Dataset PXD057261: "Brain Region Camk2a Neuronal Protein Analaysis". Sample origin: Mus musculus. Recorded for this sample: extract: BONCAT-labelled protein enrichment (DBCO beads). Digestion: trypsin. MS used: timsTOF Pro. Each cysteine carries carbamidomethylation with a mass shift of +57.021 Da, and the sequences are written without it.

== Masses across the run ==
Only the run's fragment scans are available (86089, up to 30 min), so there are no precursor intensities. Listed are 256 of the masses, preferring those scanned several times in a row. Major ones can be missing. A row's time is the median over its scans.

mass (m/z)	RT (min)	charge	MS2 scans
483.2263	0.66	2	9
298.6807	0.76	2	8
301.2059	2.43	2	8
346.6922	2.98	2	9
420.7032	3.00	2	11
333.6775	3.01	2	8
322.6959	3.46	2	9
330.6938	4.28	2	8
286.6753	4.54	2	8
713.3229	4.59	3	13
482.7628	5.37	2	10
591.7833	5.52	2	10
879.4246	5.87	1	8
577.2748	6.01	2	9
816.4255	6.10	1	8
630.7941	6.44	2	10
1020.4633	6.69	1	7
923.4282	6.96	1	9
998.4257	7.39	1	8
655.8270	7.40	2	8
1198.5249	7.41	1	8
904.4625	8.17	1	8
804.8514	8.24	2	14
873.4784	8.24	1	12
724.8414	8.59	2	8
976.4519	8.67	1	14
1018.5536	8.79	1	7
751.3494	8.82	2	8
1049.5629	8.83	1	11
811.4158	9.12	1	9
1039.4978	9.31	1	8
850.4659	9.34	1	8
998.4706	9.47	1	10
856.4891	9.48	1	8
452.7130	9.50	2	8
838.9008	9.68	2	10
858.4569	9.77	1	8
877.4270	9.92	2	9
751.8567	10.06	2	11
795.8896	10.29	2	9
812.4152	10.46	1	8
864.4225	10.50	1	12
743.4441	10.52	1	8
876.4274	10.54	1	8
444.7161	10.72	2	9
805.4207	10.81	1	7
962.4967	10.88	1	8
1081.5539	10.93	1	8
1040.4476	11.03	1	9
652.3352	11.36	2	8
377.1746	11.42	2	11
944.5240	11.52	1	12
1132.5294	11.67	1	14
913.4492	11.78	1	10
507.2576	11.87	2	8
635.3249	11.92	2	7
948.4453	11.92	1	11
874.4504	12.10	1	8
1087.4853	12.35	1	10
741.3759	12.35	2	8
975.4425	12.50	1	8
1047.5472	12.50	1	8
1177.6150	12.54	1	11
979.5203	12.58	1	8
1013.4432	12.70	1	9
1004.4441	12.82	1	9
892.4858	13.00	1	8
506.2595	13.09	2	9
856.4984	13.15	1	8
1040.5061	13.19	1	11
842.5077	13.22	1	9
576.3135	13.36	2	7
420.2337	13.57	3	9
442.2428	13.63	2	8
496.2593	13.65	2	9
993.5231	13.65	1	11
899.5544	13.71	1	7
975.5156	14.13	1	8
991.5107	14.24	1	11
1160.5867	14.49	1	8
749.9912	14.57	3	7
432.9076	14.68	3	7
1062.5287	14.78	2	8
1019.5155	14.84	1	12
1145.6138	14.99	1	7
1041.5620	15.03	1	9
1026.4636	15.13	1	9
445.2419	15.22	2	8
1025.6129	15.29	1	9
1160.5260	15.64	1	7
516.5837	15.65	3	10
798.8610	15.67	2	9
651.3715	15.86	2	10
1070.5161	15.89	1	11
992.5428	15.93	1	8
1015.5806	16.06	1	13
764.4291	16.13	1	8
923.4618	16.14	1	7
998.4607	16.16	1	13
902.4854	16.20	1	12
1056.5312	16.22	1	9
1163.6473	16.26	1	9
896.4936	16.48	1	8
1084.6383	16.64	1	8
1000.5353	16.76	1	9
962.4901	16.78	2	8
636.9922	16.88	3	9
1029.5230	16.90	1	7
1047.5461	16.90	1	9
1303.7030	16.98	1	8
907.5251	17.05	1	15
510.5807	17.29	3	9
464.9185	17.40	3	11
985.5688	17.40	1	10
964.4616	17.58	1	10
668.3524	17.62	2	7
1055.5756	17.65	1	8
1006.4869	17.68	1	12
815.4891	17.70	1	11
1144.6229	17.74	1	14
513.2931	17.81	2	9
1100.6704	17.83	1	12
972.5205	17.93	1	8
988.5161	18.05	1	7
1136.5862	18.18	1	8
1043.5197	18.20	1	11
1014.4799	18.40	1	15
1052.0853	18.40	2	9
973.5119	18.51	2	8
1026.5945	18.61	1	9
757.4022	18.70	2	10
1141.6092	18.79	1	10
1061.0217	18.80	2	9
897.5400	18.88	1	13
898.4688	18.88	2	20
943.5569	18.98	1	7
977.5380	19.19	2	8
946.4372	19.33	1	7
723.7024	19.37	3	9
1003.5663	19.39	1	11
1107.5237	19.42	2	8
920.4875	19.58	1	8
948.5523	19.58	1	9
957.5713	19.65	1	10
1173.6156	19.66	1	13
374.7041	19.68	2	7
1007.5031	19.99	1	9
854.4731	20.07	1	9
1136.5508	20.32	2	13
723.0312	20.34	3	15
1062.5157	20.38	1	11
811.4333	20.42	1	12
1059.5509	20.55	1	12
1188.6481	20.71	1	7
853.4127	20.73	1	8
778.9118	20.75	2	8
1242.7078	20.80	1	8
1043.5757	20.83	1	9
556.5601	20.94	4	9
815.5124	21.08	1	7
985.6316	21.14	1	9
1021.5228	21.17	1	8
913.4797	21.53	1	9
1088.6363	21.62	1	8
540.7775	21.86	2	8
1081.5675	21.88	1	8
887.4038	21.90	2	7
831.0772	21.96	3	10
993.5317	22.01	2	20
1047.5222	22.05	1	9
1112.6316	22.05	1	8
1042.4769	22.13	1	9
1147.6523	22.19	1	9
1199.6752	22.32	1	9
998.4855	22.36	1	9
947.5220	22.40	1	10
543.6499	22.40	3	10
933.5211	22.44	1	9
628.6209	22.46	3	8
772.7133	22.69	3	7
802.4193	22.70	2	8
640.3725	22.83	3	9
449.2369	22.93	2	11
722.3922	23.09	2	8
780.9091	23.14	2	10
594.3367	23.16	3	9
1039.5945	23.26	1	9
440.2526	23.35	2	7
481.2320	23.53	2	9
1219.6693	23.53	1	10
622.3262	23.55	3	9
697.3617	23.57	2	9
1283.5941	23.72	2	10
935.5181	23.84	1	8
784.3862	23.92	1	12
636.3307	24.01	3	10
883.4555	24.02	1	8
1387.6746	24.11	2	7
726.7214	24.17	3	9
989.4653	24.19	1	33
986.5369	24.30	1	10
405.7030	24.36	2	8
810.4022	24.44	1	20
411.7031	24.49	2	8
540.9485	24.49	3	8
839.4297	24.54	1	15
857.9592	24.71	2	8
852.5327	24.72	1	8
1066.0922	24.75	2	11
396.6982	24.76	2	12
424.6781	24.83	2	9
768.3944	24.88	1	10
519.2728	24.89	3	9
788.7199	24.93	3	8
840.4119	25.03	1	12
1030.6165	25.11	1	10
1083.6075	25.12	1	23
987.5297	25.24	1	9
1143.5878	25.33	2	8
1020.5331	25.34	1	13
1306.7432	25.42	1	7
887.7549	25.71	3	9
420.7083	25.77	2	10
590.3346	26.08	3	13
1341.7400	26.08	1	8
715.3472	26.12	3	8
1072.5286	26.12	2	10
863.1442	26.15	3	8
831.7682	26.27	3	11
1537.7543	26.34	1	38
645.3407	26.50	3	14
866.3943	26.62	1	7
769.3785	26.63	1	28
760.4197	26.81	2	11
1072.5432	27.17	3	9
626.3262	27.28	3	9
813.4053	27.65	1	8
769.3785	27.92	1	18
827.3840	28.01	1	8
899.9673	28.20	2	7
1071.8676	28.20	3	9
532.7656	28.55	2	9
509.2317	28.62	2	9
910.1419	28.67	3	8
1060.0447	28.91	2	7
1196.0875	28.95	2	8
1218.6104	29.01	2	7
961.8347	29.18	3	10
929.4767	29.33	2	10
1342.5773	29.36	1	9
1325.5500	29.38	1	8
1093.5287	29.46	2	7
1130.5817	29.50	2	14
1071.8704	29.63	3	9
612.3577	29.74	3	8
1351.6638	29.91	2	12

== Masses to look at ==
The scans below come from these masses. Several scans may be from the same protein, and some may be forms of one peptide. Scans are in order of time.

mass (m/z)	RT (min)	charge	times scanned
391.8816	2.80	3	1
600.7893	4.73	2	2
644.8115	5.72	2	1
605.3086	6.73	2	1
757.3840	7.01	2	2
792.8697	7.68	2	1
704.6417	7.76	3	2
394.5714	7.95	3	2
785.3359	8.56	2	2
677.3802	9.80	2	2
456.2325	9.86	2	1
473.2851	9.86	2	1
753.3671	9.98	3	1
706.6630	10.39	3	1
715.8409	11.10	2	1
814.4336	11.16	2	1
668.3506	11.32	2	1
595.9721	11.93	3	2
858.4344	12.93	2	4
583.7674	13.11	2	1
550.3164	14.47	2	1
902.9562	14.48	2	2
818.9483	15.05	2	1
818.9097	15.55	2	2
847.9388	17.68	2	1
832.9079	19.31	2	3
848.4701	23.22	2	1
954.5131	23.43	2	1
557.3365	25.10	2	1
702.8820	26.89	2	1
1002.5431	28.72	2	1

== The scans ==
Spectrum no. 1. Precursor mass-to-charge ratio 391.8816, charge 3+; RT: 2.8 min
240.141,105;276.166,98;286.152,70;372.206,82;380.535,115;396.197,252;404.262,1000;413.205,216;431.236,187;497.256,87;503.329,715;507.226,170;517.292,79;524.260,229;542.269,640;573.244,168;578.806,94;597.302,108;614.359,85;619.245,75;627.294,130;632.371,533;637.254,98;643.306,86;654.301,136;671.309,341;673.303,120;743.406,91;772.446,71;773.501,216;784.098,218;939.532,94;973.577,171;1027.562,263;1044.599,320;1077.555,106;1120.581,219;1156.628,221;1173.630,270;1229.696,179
Matched peaks:
ion	m/z
y3 +TRK	404.262
y4 +V	503.329
y5 +E	632.371
y8 +RQQ	1044.599
b2 +ER	286.152
b4 +QQ	542.269
b5 +E	671.309
y5-H2O	614.359
y6-NH3	743.406
y6-NH3 2+	372.206
y8-NH3	1027.562
b3-H2O	396.197
b4-H2O	524.260
p	1173.630
Best candidate: ERQQEVTRK (99%)
From: Nuclear distribution protein nudE-like 1 (Ndel1, Q9ERR1)

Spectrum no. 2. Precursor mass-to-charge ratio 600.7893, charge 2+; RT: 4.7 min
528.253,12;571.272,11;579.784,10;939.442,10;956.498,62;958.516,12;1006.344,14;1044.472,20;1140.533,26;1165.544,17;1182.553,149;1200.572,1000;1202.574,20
Matched peaks:
ion	m/z
y8	956.498
p	1200.572
Best candidate: EDERGEGRPR (60%)
From: Calmodulin-regulated spectrin-associated protein 1 (Camsap1, A2AHC3), if the peptide is right

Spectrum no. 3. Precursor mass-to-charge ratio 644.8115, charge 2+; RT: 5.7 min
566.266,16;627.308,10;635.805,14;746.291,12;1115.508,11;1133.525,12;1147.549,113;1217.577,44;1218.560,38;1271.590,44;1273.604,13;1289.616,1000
Matched peaks:
ion	m/z
y11	1217.577
p-H2O 2+	635.805
Best candidate: APGSEDRATEQK (60%)
From: Microtubule-associated protein 1A (Map1a, Q9QYR6), if the peptide is right

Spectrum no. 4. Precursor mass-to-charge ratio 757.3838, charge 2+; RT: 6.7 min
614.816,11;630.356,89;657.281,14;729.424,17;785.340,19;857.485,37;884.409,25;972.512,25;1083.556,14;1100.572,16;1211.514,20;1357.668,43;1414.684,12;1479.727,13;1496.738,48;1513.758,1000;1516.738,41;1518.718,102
Matched peaks:
ion	m/z
y5	630.356
y6 +V	729.424
y8 +GA	857.485
y9 +D	972.512
y10 +Q	1100.572
y11 2+ +Q	614.816
y12 +E	1357.668
b6	657.281
b8 +GA	785.340
b9 +V	884.409
p	1513.758
Best candidate: GVEQQDGAVPEKTR (99%)
From: Microtubule-associated protein 1A (Map1a, Q9QYR6)

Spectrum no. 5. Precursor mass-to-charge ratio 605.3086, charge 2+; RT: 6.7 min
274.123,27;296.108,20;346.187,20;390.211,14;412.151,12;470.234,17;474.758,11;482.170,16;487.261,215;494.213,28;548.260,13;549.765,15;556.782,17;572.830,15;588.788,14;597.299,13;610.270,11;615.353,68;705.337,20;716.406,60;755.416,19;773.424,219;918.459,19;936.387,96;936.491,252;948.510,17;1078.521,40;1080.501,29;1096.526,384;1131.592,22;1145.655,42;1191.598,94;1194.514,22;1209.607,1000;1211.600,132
Matched peaks:
ion	m/z
y4	390.211
y5 +P	487.261
y6 +K	615.353
y7 +T	716.406
y8 +G	773.424
y9 +Y	936.491
y10 +C	1096.526
b2 +IC	274.123
b4 +YG	494.213
y5-NH3	470.234
y8-H2O	755.416
y10-H2O	1078.521
b6-H2O	705.337
p	1209.607
int(CYGT)	482.170
Best candidate: ICYGTKPGASR (99%)
From: ELMO domain-containing protein 1 (Elmod1, Q3V1U8)

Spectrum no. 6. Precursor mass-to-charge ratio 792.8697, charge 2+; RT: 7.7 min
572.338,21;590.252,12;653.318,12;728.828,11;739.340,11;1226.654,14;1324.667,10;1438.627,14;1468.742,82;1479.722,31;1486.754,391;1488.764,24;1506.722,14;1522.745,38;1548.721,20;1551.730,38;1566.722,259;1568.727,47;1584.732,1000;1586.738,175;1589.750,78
Matched peaks:
ion	m/z
y5	572.338
y6 +S(+79.97)	739.340
y11	1324.667
b5	590.252
b12	1438.627
y11-H3PO4	1226.654
p	1584.732
Best candidate: EMTLDQKS(+79.97)PEKAK (90%)
From: Microtubule-associated protein 1A (Map1a, Q9QYR6)

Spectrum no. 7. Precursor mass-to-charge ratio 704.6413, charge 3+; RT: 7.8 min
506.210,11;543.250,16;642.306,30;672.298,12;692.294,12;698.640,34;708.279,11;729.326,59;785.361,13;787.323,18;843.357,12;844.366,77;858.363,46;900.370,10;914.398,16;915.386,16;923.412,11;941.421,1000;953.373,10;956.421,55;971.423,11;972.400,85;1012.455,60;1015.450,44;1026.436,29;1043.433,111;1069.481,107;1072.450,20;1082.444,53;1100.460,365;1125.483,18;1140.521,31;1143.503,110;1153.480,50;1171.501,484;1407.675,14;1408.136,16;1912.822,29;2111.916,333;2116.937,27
Matched peaks:
ion	m/z
y6	642.306
y8 +DS	844.366
y9 +P	941.421
y10 +A	1012.455
y11 +G	1069.481
y12 +A	1140.521
y20 2+	956.421
b5	543.250
b6 +E	672.298
b7 +G	729.326
b8 +E	858.363
b9 +G	915.386
b10 +G	972.400
b11 +A	1043.433
b12 +G	1100.460
b13 +A	1171.501
b15 2+ +PD	692.294
y9-H2O	923.412
b12-H2O	1082.444
b13-H2O	1153.480
a11	1015.450
a13	1143.503
p-H2O 3+	698.640
p	2111.916
Best candidate: AEGEREGEGGAGAPDSSSFSSK (99%)
From: Microtubule-associated protein 1A (Map1a, Q9QYR6)

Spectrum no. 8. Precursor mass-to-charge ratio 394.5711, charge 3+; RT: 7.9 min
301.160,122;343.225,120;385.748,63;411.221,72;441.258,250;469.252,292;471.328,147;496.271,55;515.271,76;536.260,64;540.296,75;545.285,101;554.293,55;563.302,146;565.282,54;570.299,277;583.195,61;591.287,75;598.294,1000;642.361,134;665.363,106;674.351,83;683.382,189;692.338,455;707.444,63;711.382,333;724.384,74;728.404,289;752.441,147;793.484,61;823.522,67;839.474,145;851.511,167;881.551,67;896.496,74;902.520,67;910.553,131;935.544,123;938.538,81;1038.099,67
Matched peaks:
ion	m/z
y4	471.328
y8	881.551
b3 +SGR	301.160
b5 +PA	469.252
b6 +E	598.294
b7 +L	711.382
b8 +K	839.474
b9 +V	938.538
a5	441.258
a6	570.299
a7	683.382
a9	910.553
int(PAEL)	411.221
Best candidate: SGRPAELKVPK (99%)
From: Calmodulin-regulated spectrin-associated protein 1 (Camsap1, A2AHC3)

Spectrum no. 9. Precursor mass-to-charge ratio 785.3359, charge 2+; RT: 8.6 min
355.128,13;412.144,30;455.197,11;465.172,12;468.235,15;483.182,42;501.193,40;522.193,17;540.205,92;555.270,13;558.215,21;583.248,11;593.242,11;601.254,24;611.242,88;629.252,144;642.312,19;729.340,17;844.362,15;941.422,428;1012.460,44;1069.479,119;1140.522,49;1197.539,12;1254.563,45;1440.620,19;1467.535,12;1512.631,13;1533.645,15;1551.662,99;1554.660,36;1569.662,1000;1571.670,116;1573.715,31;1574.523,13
Compared with scan 7, the neutral mass is about 542.24 Da lighter. The peaks in common include that scan's y6, y8, y9, y10, y11 and y12. Moved by the same mass: that scan's b11 to 501.193 (b6 here), b12 to 558.215 (b7 here), b13 to 629.252 (b8 here).
Matched peaks:
ion	m/z
y5	555.270
y6 +S	642.312
y7 +S	729.340
y8 +D	844.362
y9 +P	941.422
y10 +A	1012.460
y11 +G	1069.479
y12 +A	1140.522
y13 +G	1197.539
y14 +G	1254.563
y16 +GE	1440.620
b6	501.193
b7 +G	558.215
b8 +A	629.252
b4-H2O	355.128
b5-H2O	412.144
b6-H2O	483.182
b7-H2O	540.205
b8-H2O	611.242
a8	601.254
p	1569.662
Best candidate: EGEGGAGAPDSSSFSSK (99%)
From: Microtubule-associated protein 1A (Map1a, Q9QYR6)

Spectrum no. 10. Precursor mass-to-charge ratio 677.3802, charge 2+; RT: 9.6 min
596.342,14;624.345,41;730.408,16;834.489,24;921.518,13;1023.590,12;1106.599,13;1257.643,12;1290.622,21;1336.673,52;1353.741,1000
Matched peaks:
ion	m/z
y7	730.408
y10 +PPV	1023.590
b6	624.345
b8 +PI	834.489
b9 +S	921.518
b11 +NA	1106.599
Best candidate: SSRPPVPISNATK (90%)
From: Calmodulin-regulated spectrin-associated protein 1 (Camsap1, A2AHC3)

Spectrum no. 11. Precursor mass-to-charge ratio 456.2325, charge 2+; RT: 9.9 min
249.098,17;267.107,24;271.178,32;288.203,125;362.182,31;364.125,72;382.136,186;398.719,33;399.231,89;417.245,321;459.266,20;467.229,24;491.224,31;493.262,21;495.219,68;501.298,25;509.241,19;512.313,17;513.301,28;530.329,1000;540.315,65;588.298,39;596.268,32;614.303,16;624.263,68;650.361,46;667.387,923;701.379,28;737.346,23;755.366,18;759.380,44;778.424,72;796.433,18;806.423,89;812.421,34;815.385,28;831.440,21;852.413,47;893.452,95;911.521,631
Matched peaks:
ion	m/z
y2 +LR	288.203
y3 +E	417.245
y4 +L	530.329
y5 +H	667.387
y6 +E	796.433
y6 2+	398.719
b3 +DEH	382.136
b4 +L	495.219
b5 +E	624.263
b6 +L	737.346
y2-NH3	271.178
y3-H2O	399.231
y4-NH3	513.301
y5-NH3	650.361
y6-H2O	778.424
b3-H2O	364.125
a5	596.268
int(EH-H2O)	249.098
int(EH)	267.107
Best candidate: DEHLELR (99%)
From: Microtubule-associated protein 1A (Map1a, Q9QYR6)

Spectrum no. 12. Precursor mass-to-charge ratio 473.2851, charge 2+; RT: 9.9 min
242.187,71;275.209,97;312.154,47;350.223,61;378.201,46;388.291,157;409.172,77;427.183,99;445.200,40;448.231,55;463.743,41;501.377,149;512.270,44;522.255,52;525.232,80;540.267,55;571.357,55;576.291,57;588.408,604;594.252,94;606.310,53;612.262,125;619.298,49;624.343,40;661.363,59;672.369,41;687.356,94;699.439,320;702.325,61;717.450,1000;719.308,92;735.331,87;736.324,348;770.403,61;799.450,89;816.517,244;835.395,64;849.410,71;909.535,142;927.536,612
Matched peaks:
ion	m/z
y2 +KK	275.209
y3 +L	388.291
y4 +I	501.377
y5 +S	588.408
y6 +E	717.450
y7 +V	816.517
b4	445.200
b7 +ILK	799.450
y6-H2O	699.439
y6-H2O 2+	350.223
b4-H2O	427.183
b5-H2O	540.267
int(LK)	242.187
Best candidate: EVESILKK (99%)
From: BCL2/adenovirus E1B 19 kDa protein-interacting protein 3 (Bnip3, O55003)

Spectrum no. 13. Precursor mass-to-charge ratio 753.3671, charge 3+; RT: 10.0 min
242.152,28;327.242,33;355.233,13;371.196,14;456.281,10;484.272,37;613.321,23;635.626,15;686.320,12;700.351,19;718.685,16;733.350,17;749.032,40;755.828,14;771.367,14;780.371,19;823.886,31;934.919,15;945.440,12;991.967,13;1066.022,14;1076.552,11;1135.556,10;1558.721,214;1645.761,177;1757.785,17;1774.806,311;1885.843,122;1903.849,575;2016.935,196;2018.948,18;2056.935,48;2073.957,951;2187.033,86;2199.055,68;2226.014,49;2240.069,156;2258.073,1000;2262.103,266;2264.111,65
Matched peaks:
ion	m/z
y13	1558.721
y14 +S	1645.761
y15 +E	1774.806
y16 +E	1903.849
y17 +L	2016.935
y18 +G	2073.957
y19 +L	2187.033
b3 +ALG	242.152
b4 +L	355.233
b5 +E	484.272
b6 +E	613.321
b7 +S	700.351
b18 2+	991.967
y15-NH3	1757.785
y16-H2O	1885.843
y18-NH3	2056.935
a5	456.281
p	2258.073
Best candidate: ALGLEESPEEEGKAREQEEK (90%)
From: Microtubule-associated protein 1A (Map1a, Q9QYR6)

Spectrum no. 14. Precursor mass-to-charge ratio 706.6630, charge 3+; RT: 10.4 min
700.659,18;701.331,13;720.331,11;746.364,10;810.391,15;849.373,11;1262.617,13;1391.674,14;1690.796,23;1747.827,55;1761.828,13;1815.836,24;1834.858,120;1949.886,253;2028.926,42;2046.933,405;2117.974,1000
Matched peaks:
ion	m/z
y5	720.331
y6 +E	849.373
y9 +REK	1262.617
y10 +E	1391.674
y12 2+ +EV	810.391
y13 +A	1690.796
y14 +G	1747.827
y15 +S	1834.858
y16 +D	1949.886
y17 +P	2046.933
y17-H2O	2028.926
p-H2O 3+	700.659
p	2117.974
Best candidate: APDSGAEVEREKETWEER (99%)
From: Microtubule-associated protein 1A (Map1a, Q9QYR6)

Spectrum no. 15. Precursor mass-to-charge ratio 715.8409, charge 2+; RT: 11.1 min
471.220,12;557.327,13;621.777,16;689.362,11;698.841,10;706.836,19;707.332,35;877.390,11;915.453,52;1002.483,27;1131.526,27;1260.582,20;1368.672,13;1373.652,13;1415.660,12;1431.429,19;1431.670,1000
Matched peaks:
ion	m/z
y6	689.362
y8 +PE	915.453
y9 +S	1002.483
y10 +E	1131.526
y12 +LE	1373.652
y11-H2O 2+	621.777
p-H2O 2+	706.836
p-NH3 2+	707.332
Best candidate: GLEESPEEEGKAR (98%)
From: Microtubule-associated protein 1A (Map1a, Q9QYR6)

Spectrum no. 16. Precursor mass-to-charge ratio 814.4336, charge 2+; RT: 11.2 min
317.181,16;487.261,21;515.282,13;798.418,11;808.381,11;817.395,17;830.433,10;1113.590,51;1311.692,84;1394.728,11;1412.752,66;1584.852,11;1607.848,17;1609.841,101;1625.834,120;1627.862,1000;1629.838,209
Matched peaks:
ion	m/z
y4	487.261
y7 +ETL	830.433
y10 +PSV	1113.590
y12 +PT	1311.692
y13 +T	1412.752
b3 +SKT	317.181
b5 +PT	515.282
y13-H2O	1394.728
p	1627.862
Best candidate: SKTPTPSVETLPQSR (90%)
From: Calmodulin-regulated spectrin-associated protein 1 (Camsap1, A2AHC3)

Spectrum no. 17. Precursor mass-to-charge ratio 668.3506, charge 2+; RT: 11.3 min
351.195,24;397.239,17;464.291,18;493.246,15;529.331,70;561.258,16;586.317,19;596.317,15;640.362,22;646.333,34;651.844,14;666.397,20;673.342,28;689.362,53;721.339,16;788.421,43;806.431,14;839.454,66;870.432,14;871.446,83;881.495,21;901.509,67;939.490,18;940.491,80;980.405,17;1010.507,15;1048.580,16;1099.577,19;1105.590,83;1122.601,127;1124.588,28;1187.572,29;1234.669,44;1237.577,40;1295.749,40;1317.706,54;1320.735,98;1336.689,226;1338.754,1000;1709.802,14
Matched peaks:
ion	m/z
y4	561.258
y5 +K	689.362
y6 +V	788.421
y7 +L	901.509
y8 +F	1048.580
y9 +G	1105.590
Best candidate: TEGFLVKEEQR (90%)
From: Calmodulin-regulated spectrin-associated protein 1 (Camsap1, A2AHC3)

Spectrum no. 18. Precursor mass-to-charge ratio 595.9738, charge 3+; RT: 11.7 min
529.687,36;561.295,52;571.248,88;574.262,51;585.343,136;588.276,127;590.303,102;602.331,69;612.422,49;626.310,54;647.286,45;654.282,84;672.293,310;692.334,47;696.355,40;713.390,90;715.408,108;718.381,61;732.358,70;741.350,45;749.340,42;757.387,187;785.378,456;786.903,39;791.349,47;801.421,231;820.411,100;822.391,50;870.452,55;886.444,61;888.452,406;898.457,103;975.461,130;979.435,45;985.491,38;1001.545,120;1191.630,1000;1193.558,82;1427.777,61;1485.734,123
Matched peaks:
ion	m/z
y5	585.343
y7 +SE	801.421
y8 +S	888.452
y9 +L	1001.545
y13	1427.777
b5	571.248
b6 +T	672.293
b7 +L	785.378
b8 +L	898.457
b9 +S	985.491
b13	1485.734
b15 2+ +PG	820.411
y8-H2O	870.452
b6-H2O	654.282
a7	757.387
p-NH3 3+	590.303
Best candidate: (+27.99)-SSRPDTLLSSEQRPGK (60%); alternatively S(+27.99)SRPDTLLSSEQRPGK (10%); alternatively SS(+27.99)RPDTLLSSEQRPGK (10%)
Localization is not certain.
From: Microtubule-associated protein 1A (Map1a, Q9QYR6), if the peptide is right

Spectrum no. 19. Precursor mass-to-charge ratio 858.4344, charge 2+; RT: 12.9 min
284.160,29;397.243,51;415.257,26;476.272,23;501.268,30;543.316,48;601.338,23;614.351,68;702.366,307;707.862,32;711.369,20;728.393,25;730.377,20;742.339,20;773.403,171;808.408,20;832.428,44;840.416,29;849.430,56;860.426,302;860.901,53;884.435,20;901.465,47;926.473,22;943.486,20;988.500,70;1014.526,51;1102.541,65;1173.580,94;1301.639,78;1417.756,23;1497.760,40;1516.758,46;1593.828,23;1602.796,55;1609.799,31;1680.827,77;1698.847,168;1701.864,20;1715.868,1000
Matched peaks:
ion	m/z
y4	476.272
y6 +PE	702.366
y7 +A	773.403
y8 +Q	901.465
y9 +S	988.500
y10 +N	1102.541
y11 +A	1173.580
y12 +Q	1301.639
y13 2+ +L	707.862
y15 +ST	1602.796
b4	415.257
b5 +Q	543.316
b6 +A	614.351
b7 +N	728.393
b9 +SQ	943.486
b10 +A	1014.526
y8-NH3	884.435
y14-H2O	1497.760
b3-H2O	284.160
b4-H2O	397.243
b7-NH3	711.369
b9-NH3	926.473
p-H2O 2+	849.430
Best candidate: ISTLQANSQAPEESIK (90%)
From: FH1/FH2 domain-containing protein 3 (Fhod3, Q76LL6)

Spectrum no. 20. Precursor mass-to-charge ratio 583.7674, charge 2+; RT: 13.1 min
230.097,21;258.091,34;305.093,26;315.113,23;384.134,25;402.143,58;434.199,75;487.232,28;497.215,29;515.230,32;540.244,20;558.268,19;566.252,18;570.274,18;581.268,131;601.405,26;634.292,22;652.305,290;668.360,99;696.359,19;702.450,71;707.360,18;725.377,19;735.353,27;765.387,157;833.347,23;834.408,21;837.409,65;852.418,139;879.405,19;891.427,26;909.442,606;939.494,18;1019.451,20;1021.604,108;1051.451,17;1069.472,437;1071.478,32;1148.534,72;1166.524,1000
Matched peaks:
ion	m/z
y4	434.199
y5 +F	581.268
y6 +A	652.305
y7 +L	765.387
y8 +S	852.418
y9 +G	909.442
y10 +C	1069.472
b2 +PC	258.091
b3 +G	315.113
b4 +S	402.143
b5 +L	515.230
y6-H2O	634.292
y8-H2O	834.408
y9-H2O	891.427
y10-H2O	1051.451
b4-H2O	384.134
b5-H2O	497.215
a2	230.097
a5	487.232
p	1166.524
int(CGS)	305.093
Best candidate: PCGSLAFSGDR (99%)
From: Microtubule-associated protein 1A (Map1a, Q9QYR6)

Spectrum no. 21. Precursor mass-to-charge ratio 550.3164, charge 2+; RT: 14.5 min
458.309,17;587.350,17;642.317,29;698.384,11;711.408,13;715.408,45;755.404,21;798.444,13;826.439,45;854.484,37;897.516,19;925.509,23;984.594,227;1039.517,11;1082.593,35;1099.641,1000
Matched peaks:
ion	m/z
y4	458.309
y5 +E	587.350
y6 +Q	715.408
y8 +LR	984.594
b5	642.317
b6 +L	755.404
b7 +A	826.439
b8 +V	925.509
y6-NH3	698.384
y7-NH3	854.484
a7	798.444
a8	897.516
Best candidate: DLRQELAVR (99%)
From: Nuclear distribution protein nudE-like 1 (Ndel1, Q9ERR1)

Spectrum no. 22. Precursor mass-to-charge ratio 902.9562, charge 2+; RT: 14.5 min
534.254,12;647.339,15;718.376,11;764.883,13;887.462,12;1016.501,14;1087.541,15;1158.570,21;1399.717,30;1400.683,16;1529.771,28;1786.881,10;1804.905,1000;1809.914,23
Matched peaks:
ion	m/z
y7	887.462
y8 +E	1016.501
y9 +A	1087.541
y10 +A	1158.570
y12 +QL	1399.717
y13 2+ +E	764.883
b4	534.254
b5 +L	647.339
b6 +A	718.376
p	1804.905
Best candidate: YLEQLAAETQEKEPR (90%)
From: FH1/FH2 domain-containing protein 3 (Fhod3, Q76LL6)

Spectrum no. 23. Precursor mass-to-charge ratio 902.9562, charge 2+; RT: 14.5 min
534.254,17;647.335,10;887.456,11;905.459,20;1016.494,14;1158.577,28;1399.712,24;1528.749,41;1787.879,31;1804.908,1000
The same precursor as scan 22 and at about the same time. The peaks in common include that scan's b4, b5, y7, y8, y10 and y12.
Matched peaks:
ion	m/z
y7	887.456
y8 +E	1016.494
y10 +AA	1158.577
y12 +QL	1399.712
y13 +E	1528.749
b4	534.254
b5 +L	647.335
p	1804.908
Best candidate: YLEQLAAETQEKEPR (90%)
From: FH1/FH2 domain-containing protein 3 (Fhod3, Q76LL6)

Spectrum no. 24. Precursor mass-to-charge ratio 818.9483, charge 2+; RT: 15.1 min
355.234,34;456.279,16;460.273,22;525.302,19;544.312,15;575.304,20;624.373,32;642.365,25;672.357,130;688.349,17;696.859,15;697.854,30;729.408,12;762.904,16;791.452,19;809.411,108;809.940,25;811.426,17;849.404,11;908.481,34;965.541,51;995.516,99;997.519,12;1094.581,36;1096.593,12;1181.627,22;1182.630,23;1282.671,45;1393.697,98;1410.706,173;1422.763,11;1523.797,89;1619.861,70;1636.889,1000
Matched peaks:
ion	m/z
y4	460.273
y5 +D	575.304
y6 +P	672.357
y7 +H	809.411
y8 +V	908.481
y9 +S	995.516
y10 +V	1094.581
y11 +S	1181.627
y12 +T	1282.671
y13 +Q	1410.706
y14 +L	1523.797
b3 +LLQ	355.234
b4 +T	456.279
b7 +SVS	729.408
b9 +VH	965.541
y13-NH3	1393.697
y13-H2O 2+	696.859
b5-H2O	525.302
b6-H2O	624.373
p-H2O 2+	809.940
p	1636.889
y11 M+1	1182.630
Best candidate: LLQTSVSVHPDAIEK (99%)
From: ELMO domain-containing protein 1 (Elmod1, Q3V1U8)

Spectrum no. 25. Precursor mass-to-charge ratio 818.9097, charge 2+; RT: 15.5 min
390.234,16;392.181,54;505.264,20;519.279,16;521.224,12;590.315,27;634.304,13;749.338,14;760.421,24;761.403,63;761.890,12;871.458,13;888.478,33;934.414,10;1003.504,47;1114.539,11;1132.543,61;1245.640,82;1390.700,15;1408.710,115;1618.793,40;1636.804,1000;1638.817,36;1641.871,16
Matched peaks:
ion	m/z
y3 +KDK	390.234
y4 +E	519.279
y5 +A	590.315
y7 +GL	760.421
y8 +Q	888.478
y9 +D	1003.504
y10 +E	1132.543
y11 +L	1245.640
y12 +Y	1408.710
y13 2+ +L	761.403
b3 +DLY	392.181
b4 +L	505.264
b5 +E	634.304
b6 +D	749.338
b8 +QG	934.414
y8-NH3	871.458
y10-H2O	1114.539
y12-H2O	1390.700
p	1636.804
int(YLED)	521.224
Best candidate: DLYLEDQGLAEKDK (99%)
From: Microtubule-associated protein 1A (Map1a, Q9QYR6)

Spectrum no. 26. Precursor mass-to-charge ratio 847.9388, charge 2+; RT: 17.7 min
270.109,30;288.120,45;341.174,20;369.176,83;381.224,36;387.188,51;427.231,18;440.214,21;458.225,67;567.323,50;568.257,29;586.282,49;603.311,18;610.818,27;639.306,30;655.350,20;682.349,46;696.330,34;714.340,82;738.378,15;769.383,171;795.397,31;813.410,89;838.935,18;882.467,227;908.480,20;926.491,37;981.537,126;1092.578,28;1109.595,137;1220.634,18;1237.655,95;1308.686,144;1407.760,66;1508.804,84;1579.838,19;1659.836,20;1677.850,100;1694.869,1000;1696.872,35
Matched peaks:
ion	m/z
y3 +HPK	381.224
y5 +SV	567.323
y6 +D	682.349
y7 +S	769.383
y8 +L	882.467
y9 +V	981.537
y10 +Q	1109.595
y11 +Q	1237.655
y12 +A	1308.686
y13 +V	1407.760
y14 +T	1508.804
y15 +A	1579.838
b3 +DAT	288.120
b4 +V	387.188
b5 +A	458.225
b6 +Q	586.282
b7 +Q	714.340
b8 +V	813.410
b9 +L	926.491
y10-NH3	1092.578
y11-NH3	1220.634
y11-NH3 2+	610.818
b3-H2O	270.109
b4-H2O	369.176
b5-H2O	440.214
b7-H2O	696.330
b8-H2O	795.397
b9-H2O	908.480
p-H2O 2+	838.935
p	1694.869
int(VAQQ)	427.231
Best candidate: DATVAQQVLSDSVHPK (99%)
From: ELMO domain-containing protein 1 (Elmod1, Q3V1U8)

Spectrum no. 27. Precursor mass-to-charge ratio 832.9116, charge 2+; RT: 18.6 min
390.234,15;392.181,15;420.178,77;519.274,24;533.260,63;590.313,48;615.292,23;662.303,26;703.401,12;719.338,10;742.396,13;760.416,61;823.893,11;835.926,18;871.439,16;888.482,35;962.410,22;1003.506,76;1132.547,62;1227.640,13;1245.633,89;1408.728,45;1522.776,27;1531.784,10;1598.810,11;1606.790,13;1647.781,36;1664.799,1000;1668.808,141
Relative to scan 25, this peptide measures about 28.00 Da heavier. Shared peaks include scan 25's y3, y4, y5, y7, y8, y9, y10 and y11. Shifted by that mass: scan 25's b3 to 420.178, b4 to 533.260, b5 to 662.303, b8 to 962.410.
Matched peaks:
ion	m/z
y3 +KDK	390.234
y4 +E	519.274
y5 +A	590.313
y6 +L	703.401
y7 +G	760.416
y8 +Q	888.482
y9 +D	1003.506
y10 +E	1132.547
y11 +L	1245.633
b3 +(+27.99)-DLY	420.178
b4 +L	533.260
b5 +E	662.303
b8 +DQG	962.410
a3	392.181
p-H2O 2+	823.893
p	1664.799
Best candidate: (+27.99)-DLYLEDQGLAEKDK (85%)
From: Microtubule-associated protein 1A (Map1a, Q9QYR6)

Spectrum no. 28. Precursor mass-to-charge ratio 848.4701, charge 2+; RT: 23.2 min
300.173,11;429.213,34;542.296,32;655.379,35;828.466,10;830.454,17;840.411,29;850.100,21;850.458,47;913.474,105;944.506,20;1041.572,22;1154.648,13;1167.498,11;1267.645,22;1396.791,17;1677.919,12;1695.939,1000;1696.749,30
Matched peaks:
ion	m/z
y8	913.474
y9 +K	1041.572
y10 +L	1154.648
y12 +EL	1396.791
b2 +LW	300.173
b3 +E	429.213
b4 +L	542.296
b5 +L	655.379
p	1695.939
Best candidate: LWELLKPNTPLESR (90%)
From: ELMO domain-containing protein 1 (Elmod1, Q3V1U8)

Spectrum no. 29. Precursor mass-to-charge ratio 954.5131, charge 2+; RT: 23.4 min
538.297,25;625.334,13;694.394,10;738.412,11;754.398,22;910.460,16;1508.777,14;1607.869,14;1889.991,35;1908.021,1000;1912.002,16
Matched peaks:
ion	m/z
y5	694.394
y7 +TD	910.460
y12 2+	754.398
b5	538.297
b6 +S	625.334
b7 +L	738.412
p	1908.021
Best candidate: STLVHSLFLTDLYKDR (90%)
From: Septin-5 (Septin5, Q9Z2Q6)

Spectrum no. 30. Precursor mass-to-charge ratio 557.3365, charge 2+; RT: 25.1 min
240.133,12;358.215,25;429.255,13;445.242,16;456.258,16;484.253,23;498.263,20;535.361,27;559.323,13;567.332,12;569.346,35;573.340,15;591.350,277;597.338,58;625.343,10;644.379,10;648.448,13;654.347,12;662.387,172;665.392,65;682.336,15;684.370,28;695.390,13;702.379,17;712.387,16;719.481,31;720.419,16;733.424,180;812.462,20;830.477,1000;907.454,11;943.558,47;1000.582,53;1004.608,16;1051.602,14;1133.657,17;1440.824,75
Matched peaks:
ion	m/z
y5	591.350
y6 +A	662.387
y7 +A	733.424
y8 +P	830.477
y9 +L	943.558
y10 +G	1000.582
y5-H2O	573.340
y6-H2O	644.379
y8-H2O	812.462
int(PAA)	240.133
int(PFL)	358.215
int(PFLS)	445.242
int(PAAPF)	484.253
int(PAAPFL)	597.338
Best candidate: IGLPAAPFLSK (99%)
From: Ataxin-1 (Atxn1, P54254)

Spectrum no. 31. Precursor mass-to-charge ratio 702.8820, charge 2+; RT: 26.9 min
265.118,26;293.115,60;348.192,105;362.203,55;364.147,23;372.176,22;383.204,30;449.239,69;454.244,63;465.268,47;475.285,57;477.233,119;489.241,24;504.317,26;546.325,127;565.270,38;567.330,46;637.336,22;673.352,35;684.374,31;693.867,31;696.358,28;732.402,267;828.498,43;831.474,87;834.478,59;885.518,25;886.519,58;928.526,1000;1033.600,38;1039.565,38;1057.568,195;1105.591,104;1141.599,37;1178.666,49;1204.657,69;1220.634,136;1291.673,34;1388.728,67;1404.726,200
Matched peaks:
ion	m/z
y7	834.478
y10 +GDV	1105.591
y11 +V	1204.657
y12 +S	1291.673
y12-H2O 2+	637.336
Best candidate: LSVGDVCISLTLK (90%)
From: Ataxin-1 (Atxn1, P54254)

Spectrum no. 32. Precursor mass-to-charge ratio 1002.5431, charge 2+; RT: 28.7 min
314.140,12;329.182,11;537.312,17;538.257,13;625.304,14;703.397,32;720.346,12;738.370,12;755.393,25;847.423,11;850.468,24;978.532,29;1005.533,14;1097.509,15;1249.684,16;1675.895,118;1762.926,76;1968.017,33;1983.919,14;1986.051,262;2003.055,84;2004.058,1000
Matched peaks:
ion	m/z
y7	703.397
y8 +F	850.468
y9 +Q	978.532
y12 +GTL	1249.684
y16	1675.895
y17 +S	1762.926
b3 +QLS	329.182
b7	755.393
b5-NH3	538.257
b7-NH3	738.370
p	2004.058
Best candidate: QLSPESLGTLQFGELSLGK (90%)
From: Microtubule-associated protein 1A (Map1a, Q9QYR6)

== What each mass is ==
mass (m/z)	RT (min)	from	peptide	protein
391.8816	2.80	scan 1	ERQQEVTRK	Ndel1
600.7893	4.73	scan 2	EDERGEGRPR (uncertain)	Camsap1, if the peptide is right
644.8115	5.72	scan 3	APGSEDRATEQK (uncertain)	Map1a, if the peptide is right
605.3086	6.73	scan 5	ICYGTKPGASR	Elmod1
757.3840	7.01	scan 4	GVEQQDGAVPEKTR	Map1a
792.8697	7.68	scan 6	EMTLDQKS(+79.97)PEKAK	Map1a
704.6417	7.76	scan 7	AEGEREGEGGAGAPDSSSFSSK	Map1a
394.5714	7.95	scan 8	SGRPAELKVPK	Camsap1
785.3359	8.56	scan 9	EGEGGAGAPDSSSFSSK	Map1a
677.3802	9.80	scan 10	SSRPPVPISNATK	Camsap1
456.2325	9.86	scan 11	DEHLELR	Map1a
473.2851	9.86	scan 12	EVESILKK	Bnip3
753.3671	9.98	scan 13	ALGLEESPEEEGKAREQEEK	Map1a
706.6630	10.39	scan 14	APDSGAEVEREKETWEER	Map1a
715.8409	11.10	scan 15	GLEESPEEEGKAR	Map1a
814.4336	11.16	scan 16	SKTPTPSVETLPQSR	Camsap1
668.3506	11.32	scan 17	TEGFLVKEEQR	Camsap1
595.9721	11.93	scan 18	(+27.99)-SSRPDTLLSSEQRPGK (uncertain)	Map1a, if the peptide is right
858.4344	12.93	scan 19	ISTLQANSQAPEESIK	Fhod3
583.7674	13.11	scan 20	PCGSLAFSGDR	Map1a
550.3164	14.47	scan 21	DLRQELAVR	Ndel1
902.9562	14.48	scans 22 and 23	YLEQLAAETQEKEPR	Fhod3
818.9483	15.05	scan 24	LLQTSVSVHPDAIEK	Elmod1
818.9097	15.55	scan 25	DLYLEDQGLAEKDK	Map1a
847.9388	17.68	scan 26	DATVAQQVLSDSVHPK	Elmod1
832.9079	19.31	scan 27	(+27.99)-DLYLEDQGLAEKDK	Map1a
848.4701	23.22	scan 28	LWELLKPNTPLESR	Elmod1
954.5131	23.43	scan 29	STLVHSLFLTDLYKDR	Septin5
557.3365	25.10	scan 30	IGLPAAPFLSK	Atxn1
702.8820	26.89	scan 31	LSVGDVCISLTLK	Atxn1
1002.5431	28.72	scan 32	QLSPESLGTLQFGELSLGK	Map1a

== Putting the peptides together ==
- Scans 1 and 21: 2 peptides of Nuclear distribution protein nudE-like 1 (Ndel1, Q9ERR1). These scans cover residues 176-193 of its 345 residues.
- Scans 4, 6, 7, 9, 11, 13, 14, 15, 20, 25, 27 and 32: 11 peptides of Microtubule-associated protein 1A (Map1a, Q9QYR6). These scans cover residues 608-625, 1203-1221, 1419-1432, 1463-1469, 1573-1619, 1883-1904 and 2164-2174 of its 2776 residues. Scans 3 and 18 may belong here too.
- Scans 5, 24, 26 and 28: 4 peptides of ELMO domain-containing protein 1 (Elmod1, Q3V1U8). These scans cover residues 40-50, 65-79, 141-154 and 191-206 of its 326 residues.
- Scans 8, 10, 16 and 17: 4 peptides of Calmodulin-regulated spectrin-associated protein 1 (Camsap1, A2AHC3). These scans cover residues 356-368, 951-961, 1090-1100 and 1109-1123 of its 1581 residues. Scan 2 may belong here too.
- Scans 19, 22 and 23: 2 peptides of FH1/FH2 domain-containing protein 3 (Fhod3, Q76LL6). These scans cover residues 651-665 and 875-890 of its 1578 residues.
- Scans 30 and 31: 2 peptides of Ataxin-1 (Atxn1, P54254). These scans cover residues 652-664 and 726-736 of its 791 residues.